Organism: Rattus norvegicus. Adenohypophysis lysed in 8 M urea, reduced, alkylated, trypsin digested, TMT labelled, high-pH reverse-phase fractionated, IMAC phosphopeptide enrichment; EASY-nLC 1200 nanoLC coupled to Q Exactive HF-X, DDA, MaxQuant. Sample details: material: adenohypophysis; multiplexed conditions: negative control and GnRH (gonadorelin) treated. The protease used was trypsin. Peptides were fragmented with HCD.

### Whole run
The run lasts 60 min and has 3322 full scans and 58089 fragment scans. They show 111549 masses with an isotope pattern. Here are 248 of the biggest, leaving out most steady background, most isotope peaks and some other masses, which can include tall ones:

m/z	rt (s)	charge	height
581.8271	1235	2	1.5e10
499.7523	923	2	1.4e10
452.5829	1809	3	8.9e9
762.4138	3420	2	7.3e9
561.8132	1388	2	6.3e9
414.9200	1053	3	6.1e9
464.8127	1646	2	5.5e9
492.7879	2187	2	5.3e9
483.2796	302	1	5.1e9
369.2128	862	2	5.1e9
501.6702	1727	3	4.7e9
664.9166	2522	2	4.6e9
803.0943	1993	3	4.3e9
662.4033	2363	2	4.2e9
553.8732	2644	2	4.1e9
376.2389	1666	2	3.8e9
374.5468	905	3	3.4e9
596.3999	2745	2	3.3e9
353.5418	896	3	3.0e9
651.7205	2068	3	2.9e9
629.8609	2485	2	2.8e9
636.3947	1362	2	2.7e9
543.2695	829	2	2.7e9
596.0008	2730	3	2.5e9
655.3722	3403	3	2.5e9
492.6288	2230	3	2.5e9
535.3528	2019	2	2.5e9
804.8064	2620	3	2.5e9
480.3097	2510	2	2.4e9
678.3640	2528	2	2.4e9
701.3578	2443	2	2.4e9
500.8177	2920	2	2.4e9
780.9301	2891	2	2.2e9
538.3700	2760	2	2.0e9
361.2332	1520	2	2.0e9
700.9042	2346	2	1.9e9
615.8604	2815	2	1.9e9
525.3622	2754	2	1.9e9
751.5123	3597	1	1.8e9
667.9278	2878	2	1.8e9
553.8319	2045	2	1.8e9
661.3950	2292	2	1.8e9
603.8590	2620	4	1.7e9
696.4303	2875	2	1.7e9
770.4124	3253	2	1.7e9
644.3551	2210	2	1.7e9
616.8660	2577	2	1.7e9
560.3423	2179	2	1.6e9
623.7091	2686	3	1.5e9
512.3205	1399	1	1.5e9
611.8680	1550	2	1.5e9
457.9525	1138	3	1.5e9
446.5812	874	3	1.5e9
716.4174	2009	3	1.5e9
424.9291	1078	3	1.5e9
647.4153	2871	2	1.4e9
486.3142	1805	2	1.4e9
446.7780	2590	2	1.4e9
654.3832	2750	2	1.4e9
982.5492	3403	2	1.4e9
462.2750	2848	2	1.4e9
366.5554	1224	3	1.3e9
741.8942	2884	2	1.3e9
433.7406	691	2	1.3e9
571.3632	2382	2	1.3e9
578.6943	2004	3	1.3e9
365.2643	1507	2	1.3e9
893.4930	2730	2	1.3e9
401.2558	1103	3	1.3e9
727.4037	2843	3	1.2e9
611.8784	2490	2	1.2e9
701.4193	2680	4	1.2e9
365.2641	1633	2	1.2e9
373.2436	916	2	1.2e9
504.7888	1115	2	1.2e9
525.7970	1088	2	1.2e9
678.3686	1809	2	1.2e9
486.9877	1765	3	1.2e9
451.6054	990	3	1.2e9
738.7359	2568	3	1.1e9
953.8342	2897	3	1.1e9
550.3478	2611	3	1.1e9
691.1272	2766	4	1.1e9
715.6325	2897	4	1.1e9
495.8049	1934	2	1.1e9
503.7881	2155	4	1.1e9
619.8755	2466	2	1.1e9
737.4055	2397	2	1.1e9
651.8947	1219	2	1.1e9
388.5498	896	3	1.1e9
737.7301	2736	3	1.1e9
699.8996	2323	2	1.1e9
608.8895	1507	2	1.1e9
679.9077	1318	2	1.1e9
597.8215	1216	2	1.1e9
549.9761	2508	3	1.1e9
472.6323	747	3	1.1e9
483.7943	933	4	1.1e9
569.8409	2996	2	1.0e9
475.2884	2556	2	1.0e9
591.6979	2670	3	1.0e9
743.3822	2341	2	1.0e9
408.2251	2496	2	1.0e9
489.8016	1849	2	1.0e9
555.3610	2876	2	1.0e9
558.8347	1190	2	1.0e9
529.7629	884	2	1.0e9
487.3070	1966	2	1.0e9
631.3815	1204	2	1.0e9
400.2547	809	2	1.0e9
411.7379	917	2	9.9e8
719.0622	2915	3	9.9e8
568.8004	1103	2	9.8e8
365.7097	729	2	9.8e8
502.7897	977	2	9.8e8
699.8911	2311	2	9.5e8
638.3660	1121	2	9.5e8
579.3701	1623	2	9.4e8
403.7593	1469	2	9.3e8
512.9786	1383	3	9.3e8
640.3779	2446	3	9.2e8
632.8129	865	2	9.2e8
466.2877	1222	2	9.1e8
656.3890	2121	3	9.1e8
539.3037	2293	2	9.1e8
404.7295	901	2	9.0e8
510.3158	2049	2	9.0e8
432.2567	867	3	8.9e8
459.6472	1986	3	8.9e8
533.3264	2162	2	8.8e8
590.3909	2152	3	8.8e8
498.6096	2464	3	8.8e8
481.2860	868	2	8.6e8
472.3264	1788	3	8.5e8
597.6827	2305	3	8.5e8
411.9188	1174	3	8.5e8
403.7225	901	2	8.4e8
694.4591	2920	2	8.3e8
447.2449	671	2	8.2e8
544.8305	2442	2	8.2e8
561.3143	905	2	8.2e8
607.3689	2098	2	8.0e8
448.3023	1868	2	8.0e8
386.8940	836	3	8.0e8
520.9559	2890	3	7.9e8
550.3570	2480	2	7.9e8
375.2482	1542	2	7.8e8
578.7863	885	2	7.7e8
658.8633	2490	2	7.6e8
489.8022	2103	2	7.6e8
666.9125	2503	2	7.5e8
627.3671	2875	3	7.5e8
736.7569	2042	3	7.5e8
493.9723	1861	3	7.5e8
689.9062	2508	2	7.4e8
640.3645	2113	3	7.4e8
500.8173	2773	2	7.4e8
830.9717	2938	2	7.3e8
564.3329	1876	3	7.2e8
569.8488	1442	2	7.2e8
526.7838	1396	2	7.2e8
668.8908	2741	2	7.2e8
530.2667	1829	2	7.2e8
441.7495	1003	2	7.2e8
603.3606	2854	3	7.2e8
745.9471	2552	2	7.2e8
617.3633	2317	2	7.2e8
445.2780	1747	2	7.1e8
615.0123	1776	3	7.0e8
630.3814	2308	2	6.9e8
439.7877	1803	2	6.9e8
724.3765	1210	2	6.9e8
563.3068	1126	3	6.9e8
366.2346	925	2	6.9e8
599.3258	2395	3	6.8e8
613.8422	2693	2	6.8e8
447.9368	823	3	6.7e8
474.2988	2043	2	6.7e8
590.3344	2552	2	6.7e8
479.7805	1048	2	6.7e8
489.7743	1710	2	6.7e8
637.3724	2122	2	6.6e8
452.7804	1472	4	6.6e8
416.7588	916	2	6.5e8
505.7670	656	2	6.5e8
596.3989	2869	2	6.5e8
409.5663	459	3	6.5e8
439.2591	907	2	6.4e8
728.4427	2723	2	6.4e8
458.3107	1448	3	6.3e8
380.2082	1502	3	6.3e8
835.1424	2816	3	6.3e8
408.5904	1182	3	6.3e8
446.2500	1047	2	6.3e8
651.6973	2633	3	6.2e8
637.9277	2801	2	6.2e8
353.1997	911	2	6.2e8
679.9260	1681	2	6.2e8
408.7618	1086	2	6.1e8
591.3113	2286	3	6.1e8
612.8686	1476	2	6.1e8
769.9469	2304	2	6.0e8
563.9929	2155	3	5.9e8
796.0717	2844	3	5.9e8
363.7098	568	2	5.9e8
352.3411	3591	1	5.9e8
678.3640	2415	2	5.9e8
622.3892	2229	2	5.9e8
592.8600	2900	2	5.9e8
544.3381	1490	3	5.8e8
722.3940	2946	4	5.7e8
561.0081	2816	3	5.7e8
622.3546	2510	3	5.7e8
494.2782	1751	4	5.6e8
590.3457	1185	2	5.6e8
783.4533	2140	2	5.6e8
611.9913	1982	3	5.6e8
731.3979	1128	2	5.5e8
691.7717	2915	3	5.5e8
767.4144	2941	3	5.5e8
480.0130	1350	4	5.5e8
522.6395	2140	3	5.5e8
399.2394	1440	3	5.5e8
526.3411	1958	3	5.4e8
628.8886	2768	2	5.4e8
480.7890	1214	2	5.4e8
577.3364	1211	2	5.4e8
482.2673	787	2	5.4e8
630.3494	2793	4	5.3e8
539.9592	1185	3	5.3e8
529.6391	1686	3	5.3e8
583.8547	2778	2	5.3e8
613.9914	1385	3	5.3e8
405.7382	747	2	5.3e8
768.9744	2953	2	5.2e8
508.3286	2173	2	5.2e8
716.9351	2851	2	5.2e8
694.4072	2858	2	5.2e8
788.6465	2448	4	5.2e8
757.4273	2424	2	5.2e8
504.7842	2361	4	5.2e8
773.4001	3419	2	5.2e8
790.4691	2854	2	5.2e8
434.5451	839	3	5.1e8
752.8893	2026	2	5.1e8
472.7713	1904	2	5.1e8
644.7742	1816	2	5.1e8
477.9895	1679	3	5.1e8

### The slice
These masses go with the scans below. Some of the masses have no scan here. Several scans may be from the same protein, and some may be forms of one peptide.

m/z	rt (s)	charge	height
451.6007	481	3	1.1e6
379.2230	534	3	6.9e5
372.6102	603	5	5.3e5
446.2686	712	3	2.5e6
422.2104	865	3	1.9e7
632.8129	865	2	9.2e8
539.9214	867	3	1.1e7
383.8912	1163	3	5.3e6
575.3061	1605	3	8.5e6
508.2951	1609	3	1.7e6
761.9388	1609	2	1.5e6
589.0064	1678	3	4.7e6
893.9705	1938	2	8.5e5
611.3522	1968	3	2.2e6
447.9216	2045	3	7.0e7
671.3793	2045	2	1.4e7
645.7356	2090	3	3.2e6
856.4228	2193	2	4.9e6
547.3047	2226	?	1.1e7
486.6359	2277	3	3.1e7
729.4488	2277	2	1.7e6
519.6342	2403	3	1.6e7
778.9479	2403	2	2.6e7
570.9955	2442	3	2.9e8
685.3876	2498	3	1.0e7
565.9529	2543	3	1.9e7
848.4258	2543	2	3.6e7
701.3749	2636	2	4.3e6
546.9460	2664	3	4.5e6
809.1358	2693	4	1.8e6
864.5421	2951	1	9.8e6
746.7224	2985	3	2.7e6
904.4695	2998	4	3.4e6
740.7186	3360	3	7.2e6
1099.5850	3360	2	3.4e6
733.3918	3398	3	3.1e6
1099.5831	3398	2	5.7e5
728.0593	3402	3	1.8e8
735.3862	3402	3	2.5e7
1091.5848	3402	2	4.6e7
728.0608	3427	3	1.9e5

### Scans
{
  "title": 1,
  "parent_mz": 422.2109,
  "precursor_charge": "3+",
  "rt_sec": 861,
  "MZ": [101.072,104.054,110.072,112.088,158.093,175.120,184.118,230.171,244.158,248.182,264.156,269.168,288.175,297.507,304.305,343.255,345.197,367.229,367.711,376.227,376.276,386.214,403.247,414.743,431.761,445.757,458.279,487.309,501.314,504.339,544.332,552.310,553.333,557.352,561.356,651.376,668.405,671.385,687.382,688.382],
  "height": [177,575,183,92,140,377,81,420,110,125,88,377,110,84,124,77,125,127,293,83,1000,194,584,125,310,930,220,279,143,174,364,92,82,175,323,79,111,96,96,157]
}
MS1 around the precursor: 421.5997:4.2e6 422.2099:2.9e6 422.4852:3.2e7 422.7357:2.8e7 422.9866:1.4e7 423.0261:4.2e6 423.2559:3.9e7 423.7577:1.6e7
Fragment ions: y1 175.12; y4 386.21; b1 343.26; y1-NH3 158.09; immonium R-NH3 112.09; whole tag 230.17
Potential peptides:
* [TMT6plex]-LSSSDC[Carbamidomethyl]GGPR | probable, 90%
From: Lutropin subunit beta (Lhb, P01230)

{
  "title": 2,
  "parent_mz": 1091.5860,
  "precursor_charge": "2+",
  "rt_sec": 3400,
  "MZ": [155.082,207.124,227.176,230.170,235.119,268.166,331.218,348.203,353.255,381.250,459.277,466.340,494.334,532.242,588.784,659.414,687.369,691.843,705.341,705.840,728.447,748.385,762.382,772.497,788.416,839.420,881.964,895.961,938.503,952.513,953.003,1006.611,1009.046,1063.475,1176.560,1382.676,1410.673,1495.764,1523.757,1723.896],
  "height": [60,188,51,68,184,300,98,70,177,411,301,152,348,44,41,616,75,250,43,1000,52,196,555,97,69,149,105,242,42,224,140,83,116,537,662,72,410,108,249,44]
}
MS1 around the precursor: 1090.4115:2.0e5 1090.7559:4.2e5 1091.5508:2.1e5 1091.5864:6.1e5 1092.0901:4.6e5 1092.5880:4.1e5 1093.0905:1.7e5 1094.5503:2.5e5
Fragment ions: y6 659.41; y7 772.50; y9 1006.61; y15 1723.90; b1 331.22; b2 459.28; b4 687.37; b5 788.42; b7 1063.48; b8 1176.56; b10 1410.67; b10^2+ 705.84; b11 1523.76; b11^2+ 762.38; b13^2+ 839.42; b14^2+ 895.96; b16^2+ 1009.05; a10 1382.68; a11 1495.76; int PG 155.08; int PH-CO 207.12; int LL 227.18; int PH 235.12; int LPG 268.17; int LPH 348.20; int LPGL 381.25; int PGLLL 494.33; whole tag 230.17
Potential peptides:
* [TMT6plex]-TQPMTC[Carbamidomethyl]DLPHLPGLLLF | confident, 99%
From: Lutropin subunit beta (Lhb, P01230)

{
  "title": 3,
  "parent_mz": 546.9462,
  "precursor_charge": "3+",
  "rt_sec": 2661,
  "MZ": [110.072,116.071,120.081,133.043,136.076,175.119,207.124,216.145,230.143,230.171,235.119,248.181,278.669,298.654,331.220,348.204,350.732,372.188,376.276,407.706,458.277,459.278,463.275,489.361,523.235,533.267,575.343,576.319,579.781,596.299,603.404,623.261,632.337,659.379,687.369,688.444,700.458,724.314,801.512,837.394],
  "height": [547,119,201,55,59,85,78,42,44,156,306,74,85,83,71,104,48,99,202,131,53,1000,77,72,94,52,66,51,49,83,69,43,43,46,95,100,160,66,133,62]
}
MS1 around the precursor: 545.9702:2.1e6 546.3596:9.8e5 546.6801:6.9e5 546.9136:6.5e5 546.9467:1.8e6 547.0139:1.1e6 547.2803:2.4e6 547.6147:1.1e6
Against scan 2, the neutral mass is about 543.34 Da lighter. The peaks in common include scan 2's b1, b2 and b4. Moved by the same mass: scan 2's y6 to 116.07 (y1 here).
Fragment ions: y1 116.07; b1 331.22; b2 459.28; b4 687.37; y3-H2O 348.20; a4 659.38; immonium H 110.07; immonium C(cam) 133.04; whole tag 230.17
Potential peptides:
* [TMT6plex]-TQPMTC[Carbamidomethyl]DLPHLP | likely, 75%
From: Lutropin subunit beta (Lhb, P01230), if the peptide is right

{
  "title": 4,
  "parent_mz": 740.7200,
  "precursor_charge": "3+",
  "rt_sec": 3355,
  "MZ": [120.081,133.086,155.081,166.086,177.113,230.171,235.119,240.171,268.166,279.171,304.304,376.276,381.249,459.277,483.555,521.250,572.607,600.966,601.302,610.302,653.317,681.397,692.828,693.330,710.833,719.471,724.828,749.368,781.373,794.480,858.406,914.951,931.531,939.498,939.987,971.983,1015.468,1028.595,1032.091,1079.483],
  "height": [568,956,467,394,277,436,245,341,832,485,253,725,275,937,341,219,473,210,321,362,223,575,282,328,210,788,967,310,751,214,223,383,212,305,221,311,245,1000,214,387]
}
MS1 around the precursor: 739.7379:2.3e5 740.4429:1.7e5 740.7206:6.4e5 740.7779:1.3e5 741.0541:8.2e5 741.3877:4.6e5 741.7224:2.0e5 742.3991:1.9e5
Fragment ions: none
Potential peptides: no confident match

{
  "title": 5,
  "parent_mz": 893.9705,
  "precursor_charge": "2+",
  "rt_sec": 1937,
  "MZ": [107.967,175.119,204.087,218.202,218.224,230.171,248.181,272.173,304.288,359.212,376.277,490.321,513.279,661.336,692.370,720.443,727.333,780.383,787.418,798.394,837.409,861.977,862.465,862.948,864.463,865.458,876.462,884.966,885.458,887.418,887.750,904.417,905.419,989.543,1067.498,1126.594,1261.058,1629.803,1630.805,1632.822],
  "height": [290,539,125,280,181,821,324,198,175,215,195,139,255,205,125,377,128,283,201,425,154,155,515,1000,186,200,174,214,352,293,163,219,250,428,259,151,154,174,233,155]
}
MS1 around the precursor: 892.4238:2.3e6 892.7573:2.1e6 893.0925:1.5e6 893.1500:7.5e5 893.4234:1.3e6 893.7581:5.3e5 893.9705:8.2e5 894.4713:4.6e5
Fragment ions: y1 175.12; y6 720.44; y9 989.54; y10 1126.59; b1 359.21; b4 661.34; b5 798.39; b8 1067.50; b5-H2O 780.38; prec-H2O^2+ 884.97; prec-NH3^2+ 885.46; whole tag 230.17
Potential peptides:
* [TMT6plex]-ESQSHPGDFVLSVR | probable, 90%
From: Tyrosine-protein phosphatase non-receptor type 11 (Ptpn11, P41499)

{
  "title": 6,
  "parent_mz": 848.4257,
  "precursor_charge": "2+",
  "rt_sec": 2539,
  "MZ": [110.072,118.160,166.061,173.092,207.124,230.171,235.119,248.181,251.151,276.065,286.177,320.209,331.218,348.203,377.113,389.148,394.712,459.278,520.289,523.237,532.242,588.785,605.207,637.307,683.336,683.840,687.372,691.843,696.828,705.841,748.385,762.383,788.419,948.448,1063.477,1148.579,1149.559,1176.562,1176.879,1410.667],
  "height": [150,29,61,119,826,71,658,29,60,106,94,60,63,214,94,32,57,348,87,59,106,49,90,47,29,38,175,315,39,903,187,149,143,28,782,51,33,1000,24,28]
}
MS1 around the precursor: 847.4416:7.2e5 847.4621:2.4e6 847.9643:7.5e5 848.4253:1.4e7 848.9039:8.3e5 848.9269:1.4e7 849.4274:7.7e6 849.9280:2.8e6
Compared with scan 2, the neutral mass is about 486.32 Da lighter. The peaks in common include that scan's b2, b4, b5, b7, b8, b10, b10^2+ and b11^2+. Moved by the same mass: scan 2's y6 to 173.09 (y2 here), y7 to 286.18 (y3 here), y9 to 520.29 (y5 here).
Fragment ions: y2 173.09; y3 286.18; y5 520.29; b1 331.22; b2 459.28; b4 687.37; b5 788.42; b6 948.45; b7 1063.48; b8 1176.56; b10 1410.67; b10^2+ 705.84; b11^2+ 762.38; int PH-CO 207.12; int PH 235.12; int HL 251.15; int C[Carbamidomethyl]D 276.07; int LPH 348.20; int TC[Carbamidomethyl]D 377.11; int C[Carbamidomethyl]DL 389.15; int PMTC[Carbamidomethyl]D 605.21; immonium H 110.07; whole tag 230.17
Potential peptides:
* [TMT6plex]-TQPMTC[Carbamidomethyl]DLPHLPG | confident, 99%
From: Lutropin subunit beta (Lhb, P01230)

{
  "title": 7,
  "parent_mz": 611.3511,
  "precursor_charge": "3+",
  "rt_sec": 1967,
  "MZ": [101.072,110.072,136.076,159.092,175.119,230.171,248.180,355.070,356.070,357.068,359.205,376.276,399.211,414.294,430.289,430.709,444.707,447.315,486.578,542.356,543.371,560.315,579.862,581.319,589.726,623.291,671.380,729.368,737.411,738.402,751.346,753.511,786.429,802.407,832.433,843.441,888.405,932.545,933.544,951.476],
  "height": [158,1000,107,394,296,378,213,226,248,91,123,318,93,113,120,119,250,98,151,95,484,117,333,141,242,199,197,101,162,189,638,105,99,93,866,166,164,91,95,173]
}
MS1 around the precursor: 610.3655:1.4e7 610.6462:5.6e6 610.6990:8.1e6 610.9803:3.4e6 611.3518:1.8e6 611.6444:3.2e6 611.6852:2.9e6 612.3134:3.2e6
Fragment ions: y1 175.12; y3 359.21; y9 951.48; b2 430.29; b3 543.37; b5 753.51; immonium Q 101.07; immonium H 110.07; whole tag 230.17
Potential peptides:
* [TMT6plex]-VTLPLQGGVQHNPSR | probable, 90%
From: Nephrocystin 4 (Nphp4, G3V9Y6)

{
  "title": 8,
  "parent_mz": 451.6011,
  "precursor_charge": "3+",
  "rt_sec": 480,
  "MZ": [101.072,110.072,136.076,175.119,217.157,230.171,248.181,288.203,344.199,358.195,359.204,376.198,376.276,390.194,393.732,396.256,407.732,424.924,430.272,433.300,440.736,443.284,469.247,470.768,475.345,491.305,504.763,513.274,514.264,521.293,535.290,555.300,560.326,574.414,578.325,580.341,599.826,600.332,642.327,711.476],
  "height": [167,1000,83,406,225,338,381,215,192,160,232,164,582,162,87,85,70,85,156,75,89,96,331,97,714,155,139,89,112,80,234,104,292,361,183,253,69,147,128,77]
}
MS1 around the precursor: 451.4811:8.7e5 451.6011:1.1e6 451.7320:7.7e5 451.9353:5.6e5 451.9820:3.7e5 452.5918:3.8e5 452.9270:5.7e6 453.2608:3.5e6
Fragment ions: y1 376.28; y2 475.35; y3 574.41; y4 711.48; b2 514.26; b3 642.33; b4^2+ 390.19; b3-CH4SO 578.33; prec-CH4SO^3+ 430.27; immonium Q 101.07; immonium H 110.07; whole tag 230.17
Potential peptides:
* [TMT6plex]-M[Oxidation]HQHVVK[TMT6plex] | confident, 99%
From: Type 1 phosphatidylinositol 4,5-bisphosphate 4-phosphatase (Pip4p1, Q5PPM8)

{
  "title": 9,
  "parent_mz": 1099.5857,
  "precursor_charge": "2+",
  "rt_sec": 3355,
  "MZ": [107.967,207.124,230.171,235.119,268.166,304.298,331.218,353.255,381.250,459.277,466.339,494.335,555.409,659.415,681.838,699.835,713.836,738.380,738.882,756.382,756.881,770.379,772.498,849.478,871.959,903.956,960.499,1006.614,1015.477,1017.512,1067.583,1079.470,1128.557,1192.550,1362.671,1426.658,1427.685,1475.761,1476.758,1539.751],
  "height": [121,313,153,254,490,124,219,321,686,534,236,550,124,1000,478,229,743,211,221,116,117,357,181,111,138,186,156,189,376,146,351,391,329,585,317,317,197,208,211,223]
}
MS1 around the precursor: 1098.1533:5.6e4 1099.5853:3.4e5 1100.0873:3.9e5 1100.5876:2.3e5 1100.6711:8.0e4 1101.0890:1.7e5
Against scan 2, this peptide measures about 16.00 Da heavier. Recurring here: scan 2's b1, b2, y6, y7 and y9. Shifted by that mass, divided by the ion's charge: that scan's b7 to 1079.47, b8 to 1192.55, b10 to 1426.66, b10^2+ to 713.84, b11 to 1539.75.
Fragment ions: y6 659.42; y7 772.50; y9 1006.61; b1 331.22; b2 459.28; b7 1079.47; b8 1192.55; b10 1426.66; b10^2+ 713.84; b11 1539.75; b11^2+ 770.38; b14^2+ 903.96; b15^2+ 960.50; b7-CH4SO 1015.48; b8-CH4SO 1128.56; b10-CH4SO 1362.67; b11-CH4SO 1475.76; prec-CH4SO^2+ 1067.58; int PH-CO 207.12; int PH 235.12; int LPG 268.17; int LPGL 381.25; int PGLLL 494.34; whole tag 230.17; b11-CH4SO M+1 1476.76
Potential peptides:
* [TMT6plex]-TQPM[Oxidation]TC[Carbamidomethyl]DLPHLPGLLLF | confident, 99%
From: Lutropin subunit beta (Lhb, P01230)

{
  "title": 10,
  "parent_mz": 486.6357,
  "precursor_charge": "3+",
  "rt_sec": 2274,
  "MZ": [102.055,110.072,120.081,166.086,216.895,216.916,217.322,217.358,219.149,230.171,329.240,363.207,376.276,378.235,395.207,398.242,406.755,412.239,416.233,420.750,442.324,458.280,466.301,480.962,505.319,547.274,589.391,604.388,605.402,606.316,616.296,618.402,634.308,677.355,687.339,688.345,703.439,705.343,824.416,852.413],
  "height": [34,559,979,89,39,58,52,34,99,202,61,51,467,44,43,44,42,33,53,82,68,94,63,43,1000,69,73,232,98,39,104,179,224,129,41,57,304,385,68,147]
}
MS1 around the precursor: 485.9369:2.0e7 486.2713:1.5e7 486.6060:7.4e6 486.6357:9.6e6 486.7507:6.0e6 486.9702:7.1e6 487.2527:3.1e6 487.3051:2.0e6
Fragment ions: y1 376.28; y2 505.32; y3 618.40; y4^2+ 378.24; b1 329.24; b2 442.32; b3 589.39; b4 703.44; b5^2+ 420.75; b5-NH3^2+ 412.24; prec-NH3^3+ 480.96; immonium E 102.06; immonium H 110.07; immonium F 120.08; whole tag 230.17
Potential peptides:
* [TMT6plex]-VLFNHLEK[TMT6plex] | confident, 99%
From: RNA polymerase II-associated protein 3 (Rpap3, Q68FQ7)
Likely also present: [TMT6plex]-EGMSAFVEK[TMT6plex] (3+), giving b2 416.23; b3 547.27; y3 604.39; b4 634.31; b5 705.34; b6 852.41

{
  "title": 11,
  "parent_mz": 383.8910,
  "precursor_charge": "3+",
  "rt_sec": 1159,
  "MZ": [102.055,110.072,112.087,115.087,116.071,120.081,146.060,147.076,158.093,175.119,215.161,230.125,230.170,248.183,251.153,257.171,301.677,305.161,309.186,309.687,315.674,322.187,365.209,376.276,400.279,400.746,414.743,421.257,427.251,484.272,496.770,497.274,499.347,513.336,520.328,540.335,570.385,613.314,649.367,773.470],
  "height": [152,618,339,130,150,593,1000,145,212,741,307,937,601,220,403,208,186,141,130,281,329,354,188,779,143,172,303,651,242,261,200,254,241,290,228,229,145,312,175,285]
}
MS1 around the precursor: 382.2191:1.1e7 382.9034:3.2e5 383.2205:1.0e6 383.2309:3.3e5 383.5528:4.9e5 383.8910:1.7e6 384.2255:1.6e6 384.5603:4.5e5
Fragment ions: y1 175.12; y2 322.19; y3 421.26; y4 520.33; y5 649.37; b2^2+ 251.15; b3^2+ 315.67; b4^2+ 365.21; b5^2+ 414.74; y1-NH3 158.09; y2-NH3 305.16; b2-NH3 484.27; b3-NH3 613.31; immonium E 102.06; immonium R-NH3 112.09; immonium F 120.08; whole tag 230.17
Potential peptides:
* [TMT6plex]-RDEVVFR | confident, 99%
From: Histone deacetylase 11 (Hdac11, A0ABK0KYX2)

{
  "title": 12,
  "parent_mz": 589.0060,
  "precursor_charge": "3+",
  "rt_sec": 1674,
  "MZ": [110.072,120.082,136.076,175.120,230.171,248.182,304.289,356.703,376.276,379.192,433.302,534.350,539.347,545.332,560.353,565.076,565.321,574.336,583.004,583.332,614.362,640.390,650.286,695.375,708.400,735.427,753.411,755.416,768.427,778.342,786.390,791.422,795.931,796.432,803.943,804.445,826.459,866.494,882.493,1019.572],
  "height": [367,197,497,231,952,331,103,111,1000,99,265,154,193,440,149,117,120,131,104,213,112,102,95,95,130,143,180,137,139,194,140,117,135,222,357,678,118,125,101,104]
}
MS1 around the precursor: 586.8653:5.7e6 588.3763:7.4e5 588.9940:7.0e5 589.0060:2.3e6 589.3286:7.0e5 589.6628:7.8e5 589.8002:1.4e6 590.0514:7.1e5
Fragment ions: y1 376.28; y2 433.30; y3 534.35; y5 735.43; y6 882.49; b11^2+ 695.38; b5-NH3 753.41; b6-NH3 866.49; prec-H2O^3+ 583.00; prec-NH3^3+ 583.33; immonium F 120.08; whole tag 230.17
Potential peptides:
* [TMT6plex]-SERPALFSNTGK[TMT6plex] | probable, 90%
From: General transcription factor 3C polypeptide 5 (Gtf3c5, A1L1K6)

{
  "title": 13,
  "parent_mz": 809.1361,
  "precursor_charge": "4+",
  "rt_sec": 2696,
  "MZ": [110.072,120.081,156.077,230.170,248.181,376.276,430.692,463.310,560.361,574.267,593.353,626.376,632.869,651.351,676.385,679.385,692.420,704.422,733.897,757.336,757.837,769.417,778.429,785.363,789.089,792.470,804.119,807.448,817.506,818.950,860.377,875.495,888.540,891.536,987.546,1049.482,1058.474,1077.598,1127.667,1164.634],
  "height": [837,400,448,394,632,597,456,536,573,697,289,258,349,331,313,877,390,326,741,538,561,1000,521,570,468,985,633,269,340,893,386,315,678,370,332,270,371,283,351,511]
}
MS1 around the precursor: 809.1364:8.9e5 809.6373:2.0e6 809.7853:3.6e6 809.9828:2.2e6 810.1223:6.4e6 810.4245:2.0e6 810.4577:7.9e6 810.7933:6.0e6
Fragment ions: y7 860.38; y7^2+ 430.69; y9 1058.47; y13^2+ 757.34; b3 593.35; b4 692.42; b5 807.45; whole tag 230.17; y13^2+ M+1 757.84
Potential peptides:
* [TMT6plex]-YSLVDQTSGDQSPLPPC[Carbamidomethyl]TPTPPC[Carbamidomethyl]AEMR | possible, 60%
From: Tyrosine-protein phosphatase non-receptor type 11 (Ptpn11, P41499), if the peptide is right

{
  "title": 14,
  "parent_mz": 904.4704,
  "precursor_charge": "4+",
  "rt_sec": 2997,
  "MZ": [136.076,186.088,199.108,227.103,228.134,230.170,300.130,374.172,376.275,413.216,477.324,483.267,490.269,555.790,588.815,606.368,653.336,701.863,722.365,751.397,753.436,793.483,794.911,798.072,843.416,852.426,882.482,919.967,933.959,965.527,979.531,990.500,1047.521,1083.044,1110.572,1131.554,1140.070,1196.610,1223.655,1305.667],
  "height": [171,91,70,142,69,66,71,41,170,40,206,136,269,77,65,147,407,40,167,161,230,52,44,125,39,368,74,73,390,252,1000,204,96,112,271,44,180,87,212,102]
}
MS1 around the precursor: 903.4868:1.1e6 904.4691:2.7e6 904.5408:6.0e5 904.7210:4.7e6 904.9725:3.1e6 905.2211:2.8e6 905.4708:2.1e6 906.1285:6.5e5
Fragment ions: y1 376.28; y2 477.32; y3 606.37; y4 753.44; y5 882.48; y6 979.53; y6^2+ 490.27; y7 1110.57; y7^2+ 555.79; y8 1223.66; b5 793.48; b7 965.53; b7^2+ 483.27; b9^2+ 588.82; b10 1305.67; b10^2+ 653.34; b11^2+ 701.86; b12^2+ 751.40; b13^2+ 794.91; b14^2+ 852.43; b15^2+ 933.96; b16^2+ 990.50; b17^2+ 1047.52; b18^2+ 1083.04; b19^2+ 1140.07; b20^2+ 1196.61; b14-H2O^2+ 843.42; b19-NH3^2+ 1131.55; int NA 186.09; int EP-CO 199.11; int EP 227.10; int IN 228.13; int NAN 300.13; int PEF 374.17; int INAN 413.22; immonium Y 136.08; whole tag 230.17
Potential peptides:
* [TMT6plex]-VVLHDGDPNEPVSDYINANIIMPEFETK[TMT6plex] | confident, 99%
From: Tyrosine-protein phosphatase non-receptor type 11 (Ptpn11, P41499)

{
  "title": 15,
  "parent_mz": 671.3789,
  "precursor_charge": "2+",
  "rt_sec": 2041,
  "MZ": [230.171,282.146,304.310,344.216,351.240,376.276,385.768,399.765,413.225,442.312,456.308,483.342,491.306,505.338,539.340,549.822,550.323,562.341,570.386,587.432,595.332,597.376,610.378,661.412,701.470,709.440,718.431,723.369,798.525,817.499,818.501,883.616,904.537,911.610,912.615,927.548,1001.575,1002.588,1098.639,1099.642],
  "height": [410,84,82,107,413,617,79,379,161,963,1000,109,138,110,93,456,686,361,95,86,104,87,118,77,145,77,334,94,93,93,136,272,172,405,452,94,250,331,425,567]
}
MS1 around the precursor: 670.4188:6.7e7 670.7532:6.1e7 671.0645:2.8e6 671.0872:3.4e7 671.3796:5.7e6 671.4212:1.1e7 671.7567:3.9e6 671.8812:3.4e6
Fragment ions: y3 413.23; b1 344.22; b3 570.39; whole tag 230.17
Potential peptides:
* [TMT6plex]-NILPFDHTR | probable, 90%
From: Tyrosine-protein phosphatase non-receptor type 11 (Ptpn11, P41499)
Likely also present: [TMT6plex]-K[TMT6plex]NPLPPSVGVADK[TMT6plex] (3+), giving y1 376.28; y2 491.31; y3 562.34; y4 661.41; b2 701.47; y5 718.43; b3 798.53; y6 817.50; b4 911.61; y9 1098.64

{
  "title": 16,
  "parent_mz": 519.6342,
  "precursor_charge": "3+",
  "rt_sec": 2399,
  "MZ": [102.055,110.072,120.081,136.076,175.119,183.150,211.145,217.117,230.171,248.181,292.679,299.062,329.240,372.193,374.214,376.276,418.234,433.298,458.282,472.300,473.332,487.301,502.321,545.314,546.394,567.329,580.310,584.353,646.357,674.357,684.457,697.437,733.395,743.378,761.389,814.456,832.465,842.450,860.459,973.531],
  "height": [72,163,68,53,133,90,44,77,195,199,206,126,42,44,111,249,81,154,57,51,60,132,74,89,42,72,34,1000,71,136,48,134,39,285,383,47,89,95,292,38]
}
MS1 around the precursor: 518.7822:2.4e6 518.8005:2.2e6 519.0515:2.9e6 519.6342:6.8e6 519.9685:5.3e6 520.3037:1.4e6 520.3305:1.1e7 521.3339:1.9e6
Fragment ions: y1 175.12; y3 374.21; y4 487.30; y5 584.35; y5^2+ 292.68; y6 697.44; b1 329.24; b3 545.31; b4 674.36; b5 761.39; b6 860.46; y5-NH3 567.33; b5-H2O 743.38; b6-H2O 842.45; a5 733.40; a6 832.47; int LP-CO 183.15; int LP 211.15; immonium E 102.06; whole tag 230.17
Potential peptides:
* [TMT6plex]-VSEESVLPLAQR | confident, 99%
From: Apoptotic chromatin condensation inducer in the nucleus (Acin1, E9PST5)

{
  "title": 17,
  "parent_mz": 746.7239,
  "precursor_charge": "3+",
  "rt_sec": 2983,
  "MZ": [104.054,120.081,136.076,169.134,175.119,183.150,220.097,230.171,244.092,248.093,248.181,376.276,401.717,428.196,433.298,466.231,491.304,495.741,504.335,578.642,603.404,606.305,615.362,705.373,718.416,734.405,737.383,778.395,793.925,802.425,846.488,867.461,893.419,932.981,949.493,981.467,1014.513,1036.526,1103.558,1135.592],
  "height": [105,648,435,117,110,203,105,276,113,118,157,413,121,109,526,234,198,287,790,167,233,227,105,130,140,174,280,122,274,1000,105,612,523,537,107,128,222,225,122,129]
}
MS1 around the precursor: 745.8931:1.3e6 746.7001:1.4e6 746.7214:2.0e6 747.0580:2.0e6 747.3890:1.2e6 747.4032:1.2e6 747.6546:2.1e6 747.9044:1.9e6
Fragment ions: y1 175.12; y5 606.31; y6 705.37; y7 802.43; y7^2+ 401.72; y8 949.49; y9 1036.53; y10 1135.59; y19^2+ 1014.51; b4 428.20; b8 778.40; b9 893.42; b11 1103.56; a2 183.15; int PPGVD 466.23; immonium F 120.08
Potential peptides:
* LPGC[Carbamidomethyl]PPGVDPIVSFPVALSC[Carbamidomethyl]R | confident, 99%
From: Lutropin subunit beta (Lhb, P01230)

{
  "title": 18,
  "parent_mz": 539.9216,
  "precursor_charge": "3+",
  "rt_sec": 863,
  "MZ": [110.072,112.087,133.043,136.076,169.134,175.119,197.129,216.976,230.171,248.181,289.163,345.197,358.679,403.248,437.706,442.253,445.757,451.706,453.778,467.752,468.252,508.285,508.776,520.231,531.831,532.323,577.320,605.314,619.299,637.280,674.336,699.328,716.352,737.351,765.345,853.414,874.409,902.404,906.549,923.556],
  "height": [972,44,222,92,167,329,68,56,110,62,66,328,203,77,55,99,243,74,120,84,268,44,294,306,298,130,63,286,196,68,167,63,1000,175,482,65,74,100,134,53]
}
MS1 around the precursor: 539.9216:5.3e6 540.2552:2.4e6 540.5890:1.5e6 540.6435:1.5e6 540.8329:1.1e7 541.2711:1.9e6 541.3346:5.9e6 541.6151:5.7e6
Fragment ions: y1 175.12; y2 289.16; y4 520.23; y5 619.30; y6 716.35; y6^2+ 358.68; y7 853.41; y10^2+ 637.28; b1 345.20; b2 442.25; b3 605.31; b4 765.35; b5 902.40; b5^2+ 451.71; y6-NH3 699.33; a3 577.32; a4 737.35; a5 874.41; int PV-CO 169.13; int PV 197.13; immonium H 110.07; immonium R-NH3 112.09; immonium C(cam) 133.04; immonium Y 136.08; whole tag 230.17
Potential peptides:
* [TMT6plex]-DPYC[Carbamidomethyl]HPVC[Carbamidomethyl]ANR | confident, 99%
From: General transcription factor 3C polypeptide 5 (Gtf3c5, A1L1K6)

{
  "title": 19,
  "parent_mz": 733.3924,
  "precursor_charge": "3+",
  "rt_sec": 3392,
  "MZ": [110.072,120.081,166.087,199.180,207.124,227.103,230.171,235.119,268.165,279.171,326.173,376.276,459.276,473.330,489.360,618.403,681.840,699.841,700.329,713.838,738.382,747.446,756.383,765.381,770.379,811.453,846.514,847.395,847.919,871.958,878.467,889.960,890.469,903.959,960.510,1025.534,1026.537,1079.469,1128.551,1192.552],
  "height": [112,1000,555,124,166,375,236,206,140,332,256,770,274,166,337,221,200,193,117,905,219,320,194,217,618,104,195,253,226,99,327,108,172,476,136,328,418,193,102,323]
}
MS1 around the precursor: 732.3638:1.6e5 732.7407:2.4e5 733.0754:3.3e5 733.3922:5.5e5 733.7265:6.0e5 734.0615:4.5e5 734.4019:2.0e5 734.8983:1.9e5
Same neutral mass as scan 9, in a different charge state. Shared peaks include that scan's b2, b7, b8, b10^2+, b11^2+, b14^2+ and b15^2+.
Fragment ions: y1 166.09; y2 279.17; b2 459.28; b7 1079.47; b8 1192.55; b10^2+ 713.84; b11^2+ 770.38; b14^2+ 903.96; b15^2+ 960.51; b8-CH4SO 1128.55; int PH-CO 207.12; int PH 235.12; int LPG 268.17; int DLP 326.17; immonium H 110.07; immonium F 120.08; whole tag 230.17
Potential peptides:
* [TMT6plex]-TQPM[Oxidation]TC[Carbamidomethyl]DLPHLPGLLLF | confident, 99%
From: Lutropin subunit beta (Lhb, P01230)
Likely also present: [TMT6plex]-VFC[Carbamidomethyl]ELFPEVVEEIK[TMT6plex] (3+), giving y1 376.28; y2 489.36; y3 618.40; y4 747.45; b4 765.38; y5 846.51; b5 878.47; b6 1025.53

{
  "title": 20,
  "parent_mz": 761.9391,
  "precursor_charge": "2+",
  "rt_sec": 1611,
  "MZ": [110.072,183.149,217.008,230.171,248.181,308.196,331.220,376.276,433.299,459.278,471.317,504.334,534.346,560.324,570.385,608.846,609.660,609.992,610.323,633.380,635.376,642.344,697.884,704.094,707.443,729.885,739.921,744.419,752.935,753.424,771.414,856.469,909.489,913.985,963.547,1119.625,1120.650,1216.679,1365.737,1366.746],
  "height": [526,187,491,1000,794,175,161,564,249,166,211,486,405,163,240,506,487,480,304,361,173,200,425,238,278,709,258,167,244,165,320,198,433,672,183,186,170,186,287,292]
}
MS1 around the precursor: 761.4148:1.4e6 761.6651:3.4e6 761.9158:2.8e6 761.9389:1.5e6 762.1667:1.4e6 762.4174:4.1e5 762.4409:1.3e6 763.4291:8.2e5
Fragment ions: y1 376.28; y2 433.30; y3 504.33; y4 635.38; y8 963.55; b1 331.22; b2 459.28; b3 560.32; prec-H2O^2+ 752.94; prec-NH3^2+ 753.42; whole tag 230.17
Potential peptides:
* [TMT6plex]-TQTGGTIMAGK[TMT6plex] | confident, 99%
From: Histone deacetylase 11 (Hdac11, A0ABK0KYX2)

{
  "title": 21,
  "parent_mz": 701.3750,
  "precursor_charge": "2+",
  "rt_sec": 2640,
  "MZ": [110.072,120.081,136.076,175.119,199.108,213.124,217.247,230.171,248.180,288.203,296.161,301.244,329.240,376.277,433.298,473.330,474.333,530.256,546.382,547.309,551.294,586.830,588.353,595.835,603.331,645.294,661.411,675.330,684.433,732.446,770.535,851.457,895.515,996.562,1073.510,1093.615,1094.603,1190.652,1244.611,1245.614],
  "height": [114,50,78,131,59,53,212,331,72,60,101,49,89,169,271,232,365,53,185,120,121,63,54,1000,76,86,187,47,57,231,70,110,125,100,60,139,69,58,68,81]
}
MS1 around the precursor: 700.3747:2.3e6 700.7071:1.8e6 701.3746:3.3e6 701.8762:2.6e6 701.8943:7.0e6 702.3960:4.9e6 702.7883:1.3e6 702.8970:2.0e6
Fragment ions: y1 175.12; y4 551.29; y8 1073.51; b1 329.24; b5 851.46; a1 301.24; immonium Y 136.08; whole tag 230.17
Potential peptides:
* [TMT6plex]-VYIMDVYNR | probable, 90%
From: Histone deacetylase 11 (Hdac11, A0ABK0KYX2)

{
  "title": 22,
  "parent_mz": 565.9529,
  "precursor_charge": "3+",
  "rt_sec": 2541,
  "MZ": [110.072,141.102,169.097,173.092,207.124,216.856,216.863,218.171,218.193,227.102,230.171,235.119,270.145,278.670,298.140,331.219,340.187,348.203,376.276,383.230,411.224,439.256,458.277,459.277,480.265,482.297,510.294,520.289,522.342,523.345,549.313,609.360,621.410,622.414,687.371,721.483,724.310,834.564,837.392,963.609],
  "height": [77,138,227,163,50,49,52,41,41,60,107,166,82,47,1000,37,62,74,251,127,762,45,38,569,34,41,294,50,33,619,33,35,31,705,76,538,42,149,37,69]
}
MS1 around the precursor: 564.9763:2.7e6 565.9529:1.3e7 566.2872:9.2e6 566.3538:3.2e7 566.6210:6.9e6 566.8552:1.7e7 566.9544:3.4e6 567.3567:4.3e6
Same neutral mass as scan 6, at another charge and at about the same time. Recurring here: scan 6's b1, b2, b4, y2 and y5.
Fragment ions: y2 173.09; y5 520.29; b1 331.22; b2 459.28; b4 687.37; immonium H 110.07; whole tag 230.17
Potential peptides:
* [TMT6plex]-TQPMTC[Carbamidomethyl]DLPHLPG | likely, 70%
From: Lutropin subunit beta (Lhb, P01230), if the peptide is right

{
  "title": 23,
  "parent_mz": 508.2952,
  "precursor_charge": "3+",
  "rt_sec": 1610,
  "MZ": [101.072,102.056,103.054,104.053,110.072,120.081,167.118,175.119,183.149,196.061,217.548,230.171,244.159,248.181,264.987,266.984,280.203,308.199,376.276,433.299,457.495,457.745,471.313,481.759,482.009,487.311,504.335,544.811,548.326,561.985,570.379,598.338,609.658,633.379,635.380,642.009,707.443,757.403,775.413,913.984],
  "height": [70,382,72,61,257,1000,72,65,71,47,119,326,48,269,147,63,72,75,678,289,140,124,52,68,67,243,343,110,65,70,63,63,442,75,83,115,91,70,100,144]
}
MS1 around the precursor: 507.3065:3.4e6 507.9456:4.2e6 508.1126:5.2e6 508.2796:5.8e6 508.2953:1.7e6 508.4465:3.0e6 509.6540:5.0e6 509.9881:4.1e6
Same neutral mass as scan 20, in a different charge state and at about the same time. The peaks in common include that scan's y1, y2, y3 and y4.
Fragment ions: y1 376.28; y2 433.30; y3 504.34; y4 635.38; b6 775.41; y3-NH3 487.31; y3-NH3^2+ 244.16; b6-H2O 757.40; immonium Q 101.07; immonium M 104.05; whole tag 230.17
Potential peptides:
* [TMT6plex]-TQTGGTIMAGK[TMT6plex] | confident, 99%
From: Histone deacetylase 11 (Hdac11, A0ABK0KYX2)

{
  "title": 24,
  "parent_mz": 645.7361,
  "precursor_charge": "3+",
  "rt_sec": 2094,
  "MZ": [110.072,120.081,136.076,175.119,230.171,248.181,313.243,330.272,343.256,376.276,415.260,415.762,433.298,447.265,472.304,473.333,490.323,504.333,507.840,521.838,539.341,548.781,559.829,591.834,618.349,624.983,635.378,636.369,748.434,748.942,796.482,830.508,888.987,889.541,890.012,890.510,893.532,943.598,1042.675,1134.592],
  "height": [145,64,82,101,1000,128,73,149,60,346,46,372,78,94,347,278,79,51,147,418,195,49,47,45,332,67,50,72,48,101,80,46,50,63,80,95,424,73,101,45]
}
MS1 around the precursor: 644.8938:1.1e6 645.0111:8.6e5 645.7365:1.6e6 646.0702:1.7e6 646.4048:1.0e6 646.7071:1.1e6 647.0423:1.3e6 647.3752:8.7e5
Fragment ions: y1 376.28; y2 539.34; y5 796.48; y6 893.53; y6^2+ 447.27; b3 830.51; b3^2+ 415.76; b4 943.60; b4^2+ 472.30; b5 1042.68; b5^2+ 521.84; immonium Y 136.08; whole tag 230.17
Potential peptides:
* [TMT6plex]-K[TMT6plex]QDLVPGTVYK[TMT6plex] | confident, 99%
From: Host cell factor 2 (Hcfc2, Q5RKG2)

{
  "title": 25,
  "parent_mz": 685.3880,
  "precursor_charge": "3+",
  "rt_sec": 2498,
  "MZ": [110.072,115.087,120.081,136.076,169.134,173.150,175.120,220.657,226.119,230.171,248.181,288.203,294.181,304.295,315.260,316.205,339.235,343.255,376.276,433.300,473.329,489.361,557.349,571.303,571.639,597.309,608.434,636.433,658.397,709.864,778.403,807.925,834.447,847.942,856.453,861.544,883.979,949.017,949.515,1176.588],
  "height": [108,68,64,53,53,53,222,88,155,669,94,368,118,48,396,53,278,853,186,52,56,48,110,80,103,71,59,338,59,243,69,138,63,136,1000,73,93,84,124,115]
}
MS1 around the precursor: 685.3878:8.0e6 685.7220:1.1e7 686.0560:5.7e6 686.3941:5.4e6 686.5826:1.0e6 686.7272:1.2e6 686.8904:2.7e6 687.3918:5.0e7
Fragment ions: y1 175.12; y2 288.20; y9^2+ 597.31; y11^2+ 709.86; y13^2+ 807.93; y14^2+ 856.45; y14^3+ 571.30; b1 343.26; b4 636.43; b6 861.54; b13^2+ 883.98; y9-NH3 1176.59; y14-NH3^2+ 847.94; a1 315.26; a4 608.43; int PQ 226.12; int PPV 294.18; immonium Y 136.08; whole tag 230.17; y14^3+ M+1 571.64
Potential peptides:
* [TMT6plex]-LPPVPQPVC[Carbamidomethyl]TYRELR | probable, 90%
From: Lutropin subunit beta (Lhb, P01230)

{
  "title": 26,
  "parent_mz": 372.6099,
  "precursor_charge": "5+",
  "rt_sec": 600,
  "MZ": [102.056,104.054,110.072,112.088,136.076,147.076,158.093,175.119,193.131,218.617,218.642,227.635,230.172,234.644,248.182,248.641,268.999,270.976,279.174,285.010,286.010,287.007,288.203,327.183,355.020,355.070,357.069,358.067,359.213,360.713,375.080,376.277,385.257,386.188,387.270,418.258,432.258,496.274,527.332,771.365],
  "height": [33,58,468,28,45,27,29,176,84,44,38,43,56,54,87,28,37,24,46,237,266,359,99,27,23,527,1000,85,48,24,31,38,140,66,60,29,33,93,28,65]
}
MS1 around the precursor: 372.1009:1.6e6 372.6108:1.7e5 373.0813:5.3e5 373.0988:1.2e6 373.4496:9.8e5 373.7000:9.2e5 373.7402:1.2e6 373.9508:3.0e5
Fragment ions: none
Potential peptides: not identified

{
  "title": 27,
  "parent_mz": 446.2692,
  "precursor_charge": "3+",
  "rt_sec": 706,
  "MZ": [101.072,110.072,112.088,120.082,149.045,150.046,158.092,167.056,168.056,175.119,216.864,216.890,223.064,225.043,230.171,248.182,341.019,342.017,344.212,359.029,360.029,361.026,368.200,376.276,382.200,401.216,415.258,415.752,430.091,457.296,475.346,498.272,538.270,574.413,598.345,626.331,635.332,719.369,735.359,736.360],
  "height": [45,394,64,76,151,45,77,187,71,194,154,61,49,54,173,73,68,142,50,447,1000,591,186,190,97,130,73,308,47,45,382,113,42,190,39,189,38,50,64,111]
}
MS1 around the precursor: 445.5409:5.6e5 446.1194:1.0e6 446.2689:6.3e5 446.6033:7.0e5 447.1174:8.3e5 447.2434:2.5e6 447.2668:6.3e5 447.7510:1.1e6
Compared with scan 8, the neutral mass is about 16.00 Da lighter. Shared peaks include that scan's y1, y2 and y3. Moved by the same mass, divided by the ion's charge: that scan's b2 to 498.27, b3 to 626.33, b4^2+ to 382.20.
Fragment ions: y1 376.28; y2 475.35; y3 574.41; b2 498.27; b3 626.33; b4^2+ 382.20; immonium Q 101.07; immonium H 110.07; whole tag 230.17
Potential peptides:
* [TMT6plex]-MHQHVVK[TMT6plex] | confident, 99%
From: Type 1 phosphatidylinositol 4,5-bisphosphate 4-phosphatase (Pip4p1, Q5PPM8)

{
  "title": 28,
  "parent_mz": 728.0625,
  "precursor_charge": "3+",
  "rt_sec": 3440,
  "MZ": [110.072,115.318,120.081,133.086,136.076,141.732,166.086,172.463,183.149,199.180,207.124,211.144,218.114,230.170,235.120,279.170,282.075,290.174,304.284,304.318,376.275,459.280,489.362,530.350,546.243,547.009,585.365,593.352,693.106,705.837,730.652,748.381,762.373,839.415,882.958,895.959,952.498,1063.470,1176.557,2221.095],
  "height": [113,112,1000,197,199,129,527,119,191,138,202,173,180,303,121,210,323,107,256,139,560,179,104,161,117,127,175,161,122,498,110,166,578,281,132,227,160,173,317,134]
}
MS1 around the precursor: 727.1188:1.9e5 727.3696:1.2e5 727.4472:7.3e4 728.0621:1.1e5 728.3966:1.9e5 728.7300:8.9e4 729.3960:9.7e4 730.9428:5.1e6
The same neutral mass as scan 2, in a different charge state. Shared peaks include that scan's b2, b7, b8, b10^2+, b11^2+, b13^2+ and b14^2+.
Fragment ions: y1 166.09; y2 279.17; b2 459.28; b7 1063.47; b8 1176.56; b10^2+ 705.84; b11^2+ 762.37; b13^2+ 839.42; b14^2+ 895.96; b15^2+ 952.50; int LP-CO 183.15; int PH-CO 207.12; int LP 211.14; int PH 235.12; immonium H 110.07; immonium F 120.08; whole tag 230.17
Potential peptides:
* [TMT6plex]-TQPMTC[Carbamidomethyl]DLPHLPGLLLF | confident, 99%
From: Lutropin subunit beta (Lhb, P01230)

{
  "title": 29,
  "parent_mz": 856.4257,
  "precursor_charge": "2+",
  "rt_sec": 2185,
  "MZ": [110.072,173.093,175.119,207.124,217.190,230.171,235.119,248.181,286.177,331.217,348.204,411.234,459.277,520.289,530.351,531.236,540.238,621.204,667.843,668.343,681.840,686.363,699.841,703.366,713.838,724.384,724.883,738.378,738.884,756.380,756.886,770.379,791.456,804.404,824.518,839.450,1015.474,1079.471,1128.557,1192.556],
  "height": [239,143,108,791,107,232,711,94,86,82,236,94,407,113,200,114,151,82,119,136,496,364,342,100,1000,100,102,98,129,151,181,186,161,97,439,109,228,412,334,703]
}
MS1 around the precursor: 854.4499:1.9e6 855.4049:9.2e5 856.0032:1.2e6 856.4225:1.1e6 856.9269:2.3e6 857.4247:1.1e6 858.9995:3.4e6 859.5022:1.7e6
Compared with scan 6, the neutral mass is about 16.00 Da heavier. Recurring here: scan 6's b1, b2, y2, y3 and y5. Moved by the same mass, divided by the ion's charge: that scan's b4 to 703.37, b7 to 1079.47, b8 to 1192.56, b10^2+ to 713.84, b11^2+ to 770.38.
Fragment ions: y2 173.09; y3 286.18; y5 520.29; b1 331.22; b2 459.28; b4 703.37; b7 1079.47; b8 1192.56; b10^2+ 713.84; b11^2+ 770.38; b7-CH4SO 1015.47; b8-CH4SO 1128.56; int LPH 348.20; int PM[Oxidation]TC[Carbamidomethyl]D 621.20; immonium H 110.07; whole tag 230.17
Potential peptides:
* [TMT6plex]-TQPM[Oxidation]TC[Carbamidomethyl]DLPHLPG | probable, 90%
* [TMT6plex]-TQP[Oxidation]MTC[Carbamidomethyl]DLPHLPG | unlikely, 10%
These differ only in where the modification sits.
From: Lutropin subunit beta (Lhb, P01230)

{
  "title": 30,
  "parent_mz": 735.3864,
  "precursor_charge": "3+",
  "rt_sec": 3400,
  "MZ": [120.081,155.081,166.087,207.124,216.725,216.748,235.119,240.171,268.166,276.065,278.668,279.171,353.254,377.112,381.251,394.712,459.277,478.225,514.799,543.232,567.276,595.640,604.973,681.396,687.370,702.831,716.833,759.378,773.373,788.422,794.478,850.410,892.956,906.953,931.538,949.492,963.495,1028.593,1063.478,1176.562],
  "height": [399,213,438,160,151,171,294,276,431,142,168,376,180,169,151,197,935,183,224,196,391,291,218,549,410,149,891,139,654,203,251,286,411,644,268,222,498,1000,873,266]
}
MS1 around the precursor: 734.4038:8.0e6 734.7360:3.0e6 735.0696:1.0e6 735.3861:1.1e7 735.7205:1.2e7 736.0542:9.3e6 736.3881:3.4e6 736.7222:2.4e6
Fragment ions: none
Potential peptides: no reliable match

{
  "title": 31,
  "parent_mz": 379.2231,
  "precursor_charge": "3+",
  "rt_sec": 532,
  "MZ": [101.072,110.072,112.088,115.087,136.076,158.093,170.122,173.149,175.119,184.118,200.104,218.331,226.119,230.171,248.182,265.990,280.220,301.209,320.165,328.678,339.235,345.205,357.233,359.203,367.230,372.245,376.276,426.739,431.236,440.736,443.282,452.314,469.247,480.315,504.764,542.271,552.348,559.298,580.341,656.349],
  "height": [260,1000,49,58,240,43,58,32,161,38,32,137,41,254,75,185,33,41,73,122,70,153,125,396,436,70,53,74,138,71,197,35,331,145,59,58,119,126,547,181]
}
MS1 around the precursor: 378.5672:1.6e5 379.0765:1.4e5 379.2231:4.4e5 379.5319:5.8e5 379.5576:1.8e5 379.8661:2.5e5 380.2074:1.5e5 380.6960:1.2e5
Fragment ions: none
Potential peptides: no reliable match

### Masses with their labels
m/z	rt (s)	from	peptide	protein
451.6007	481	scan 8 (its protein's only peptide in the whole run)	[TMT6plex]-M[Oxidation]HQHVVK[TMT6plex]	Pip4p1 (rests on one peptide)
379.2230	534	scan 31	unknown	-
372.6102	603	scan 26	unknown	-
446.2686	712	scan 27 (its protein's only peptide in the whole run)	[TMT6plex]-MHQHVVK[TMT6plex]	Pip4p1 (rests on one peptide)
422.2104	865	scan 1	[TMT6plex]-LSSSDC[Carbamidomethyl]GGPR	Lhb
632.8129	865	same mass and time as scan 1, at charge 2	[TMT6plex]-LSSSDC[Carbamidomethyl]GGPR	Lhb
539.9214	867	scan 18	[TMT6plex]-DPYC[Carbamidomethyl]HPVC[Carbamidomethyl]ANR	Gtf3c5
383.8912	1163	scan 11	[TMT6plex]-RDEVVFR	Hdac11
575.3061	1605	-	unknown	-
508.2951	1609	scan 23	[TMT6plex]-TQTGGTIMAGK[TMT6plex]	Hdac11
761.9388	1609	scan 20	[TMT6plex]-TQTGGTIMAGK[TMT6plex]	Hdac11
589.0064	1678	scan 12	[TMT6plex]-SERPALFSNTGK[TMT6plex]	Gtf3c5
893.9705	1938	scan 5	[TMT6plex]-ESQSHPGDFVLSVR	Ptpn11
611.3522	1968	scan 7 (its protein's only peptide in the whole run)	[TMT6plex]-VTLPLQGGVQHNPSR	Nphp4 (rests on one peptide)
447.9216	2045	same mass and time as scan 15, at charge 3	[TMT6plex]-NILPFDHTR	Ptpn11
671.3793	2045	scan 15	[TMT6plex]-NILPFDHTR	Ptpn11
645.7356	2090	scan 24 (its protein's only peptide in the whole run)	[TMT6plex]-K[TMT6plex]QDLVPGTVYK[TMT6plex]	Hcfc2 (rests on one peptide)
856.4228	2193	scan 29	[TMT6plex]-TQPM[Oxidation]TC[Carbamidomethyl]DLPHLPG (site uncertain)	Lhb
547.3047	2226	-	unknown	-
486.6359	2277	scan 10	[TMT6plex]-VLFNHLEK[TMT6plex]	Rpap3
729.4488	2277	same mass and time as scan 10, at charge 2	[TMT6plex]-VLFNHLEK[TMT6plex]	Rpap3
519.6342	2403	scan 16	[TMT6plex]-VSEESVLPLAQR	Acin1
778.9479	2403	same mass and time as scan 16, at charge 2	[TMT6plex]-VSEESVLPLAQR	Acin1
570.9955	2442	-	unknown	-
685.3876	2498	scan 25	[TMT6plex]-LPPVPQPVC[Carbamidomethyl]TYRELR	Lhb
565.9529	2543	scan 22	[TMT6plex]-TQPMTC[Carbamidomethyl]DLPHLPG (uncertain)	Lhb, if the peptide is right
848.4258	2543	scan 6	[TMT6plex]-TQPMTC[Carbamidomethyl]DLPHLPG	Lhb
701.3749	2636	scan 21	[TMT6plex]-VYIMDVYNR	Hdac11
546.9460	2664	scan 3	[TMT6plex]-TQPMTC[Carbamidomethyl]DLPHLP (uncertain)	Lhb, if the peptide is right
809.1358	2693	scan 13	[TMT6plex]-YSLVDQTSGDQSPLPPC[Carbamidomethyl]TPTPPC[Carbamidomethyl]AEMR (uncertain)	Ptpn11, if the peptide is right
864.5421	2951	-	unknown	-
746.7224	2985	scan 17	LPGC[Carbamidomethyl]PPGVDPIVSFPVALSC[Carbamidomethyl]R	Lhb
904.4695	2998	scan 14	[TMT6plex]-VVLHDGDPNEPVSDYINANIIMPEFETK[TMT6plex]	Ptpn11
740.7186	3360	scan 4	unknown	-
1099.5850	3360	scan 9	[TMT6plex]-TQPM[Oxidation]TC[Carbamidomethyl]DLPHLPGLLLF	Lhb
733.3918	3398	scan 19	[TMT6plex]-TQPM[Oxidation]TC[Carbamidomethyl]DLPHLPGLLLF	Lhb
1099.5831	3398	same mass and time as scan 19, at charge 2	[TMT6plex]-TQPM[Oxidation]TC[Carbamidomethyl]DLPHLPGLLLF	Lhb
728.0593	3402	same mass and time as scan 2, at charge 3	[TMT6plex]-TQPMTC[Carbamidomethyl]DLPHLPGLLLF	Lhb
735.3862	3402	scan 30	unknown	-
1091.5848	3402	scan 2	[TMT6plex]-TQPMTC[Carbamidomethyl]DLPHLPGLLLF	Lhb
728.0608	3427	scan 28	[TMT6plex]-TQPMTC[Carbamidomethyl]DLPHLPGLLLF	Lhb

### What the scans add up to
- Scans 1, 2, 6, 9, 17, 19, 25, 28 and 29: 5 peptides of Lutropin subunit beta (Lhb, P01230). These scans cover residues 69-83, 89-109 and 115-141 of its 141 residues. Scans 3 and 22 may belong here too.
- Scans 5, 14 and 15: 3 peptides of Tyrosine-protein phosphatase non-receptor type 11 (Ptpn11, P41499). These scans cover residues 139-152 and 281-317 of its 593 residues. Scan 13 may belong here too.
- Scans 11, 20, 21 and 23: 3 peptides of Histone deacetylase 11 (Hdac11, A0ABK0KYX2). These scans cover residues 205-215, 287-295 and 370-376 of its 436 residues.
- Scans 12 and 18: 2 peptides of General transcription factor 3C polypeptide 5 (Gtf3c5, A1L1K6). These scans cover residues 68-78 and 461-472 of its 515 residues.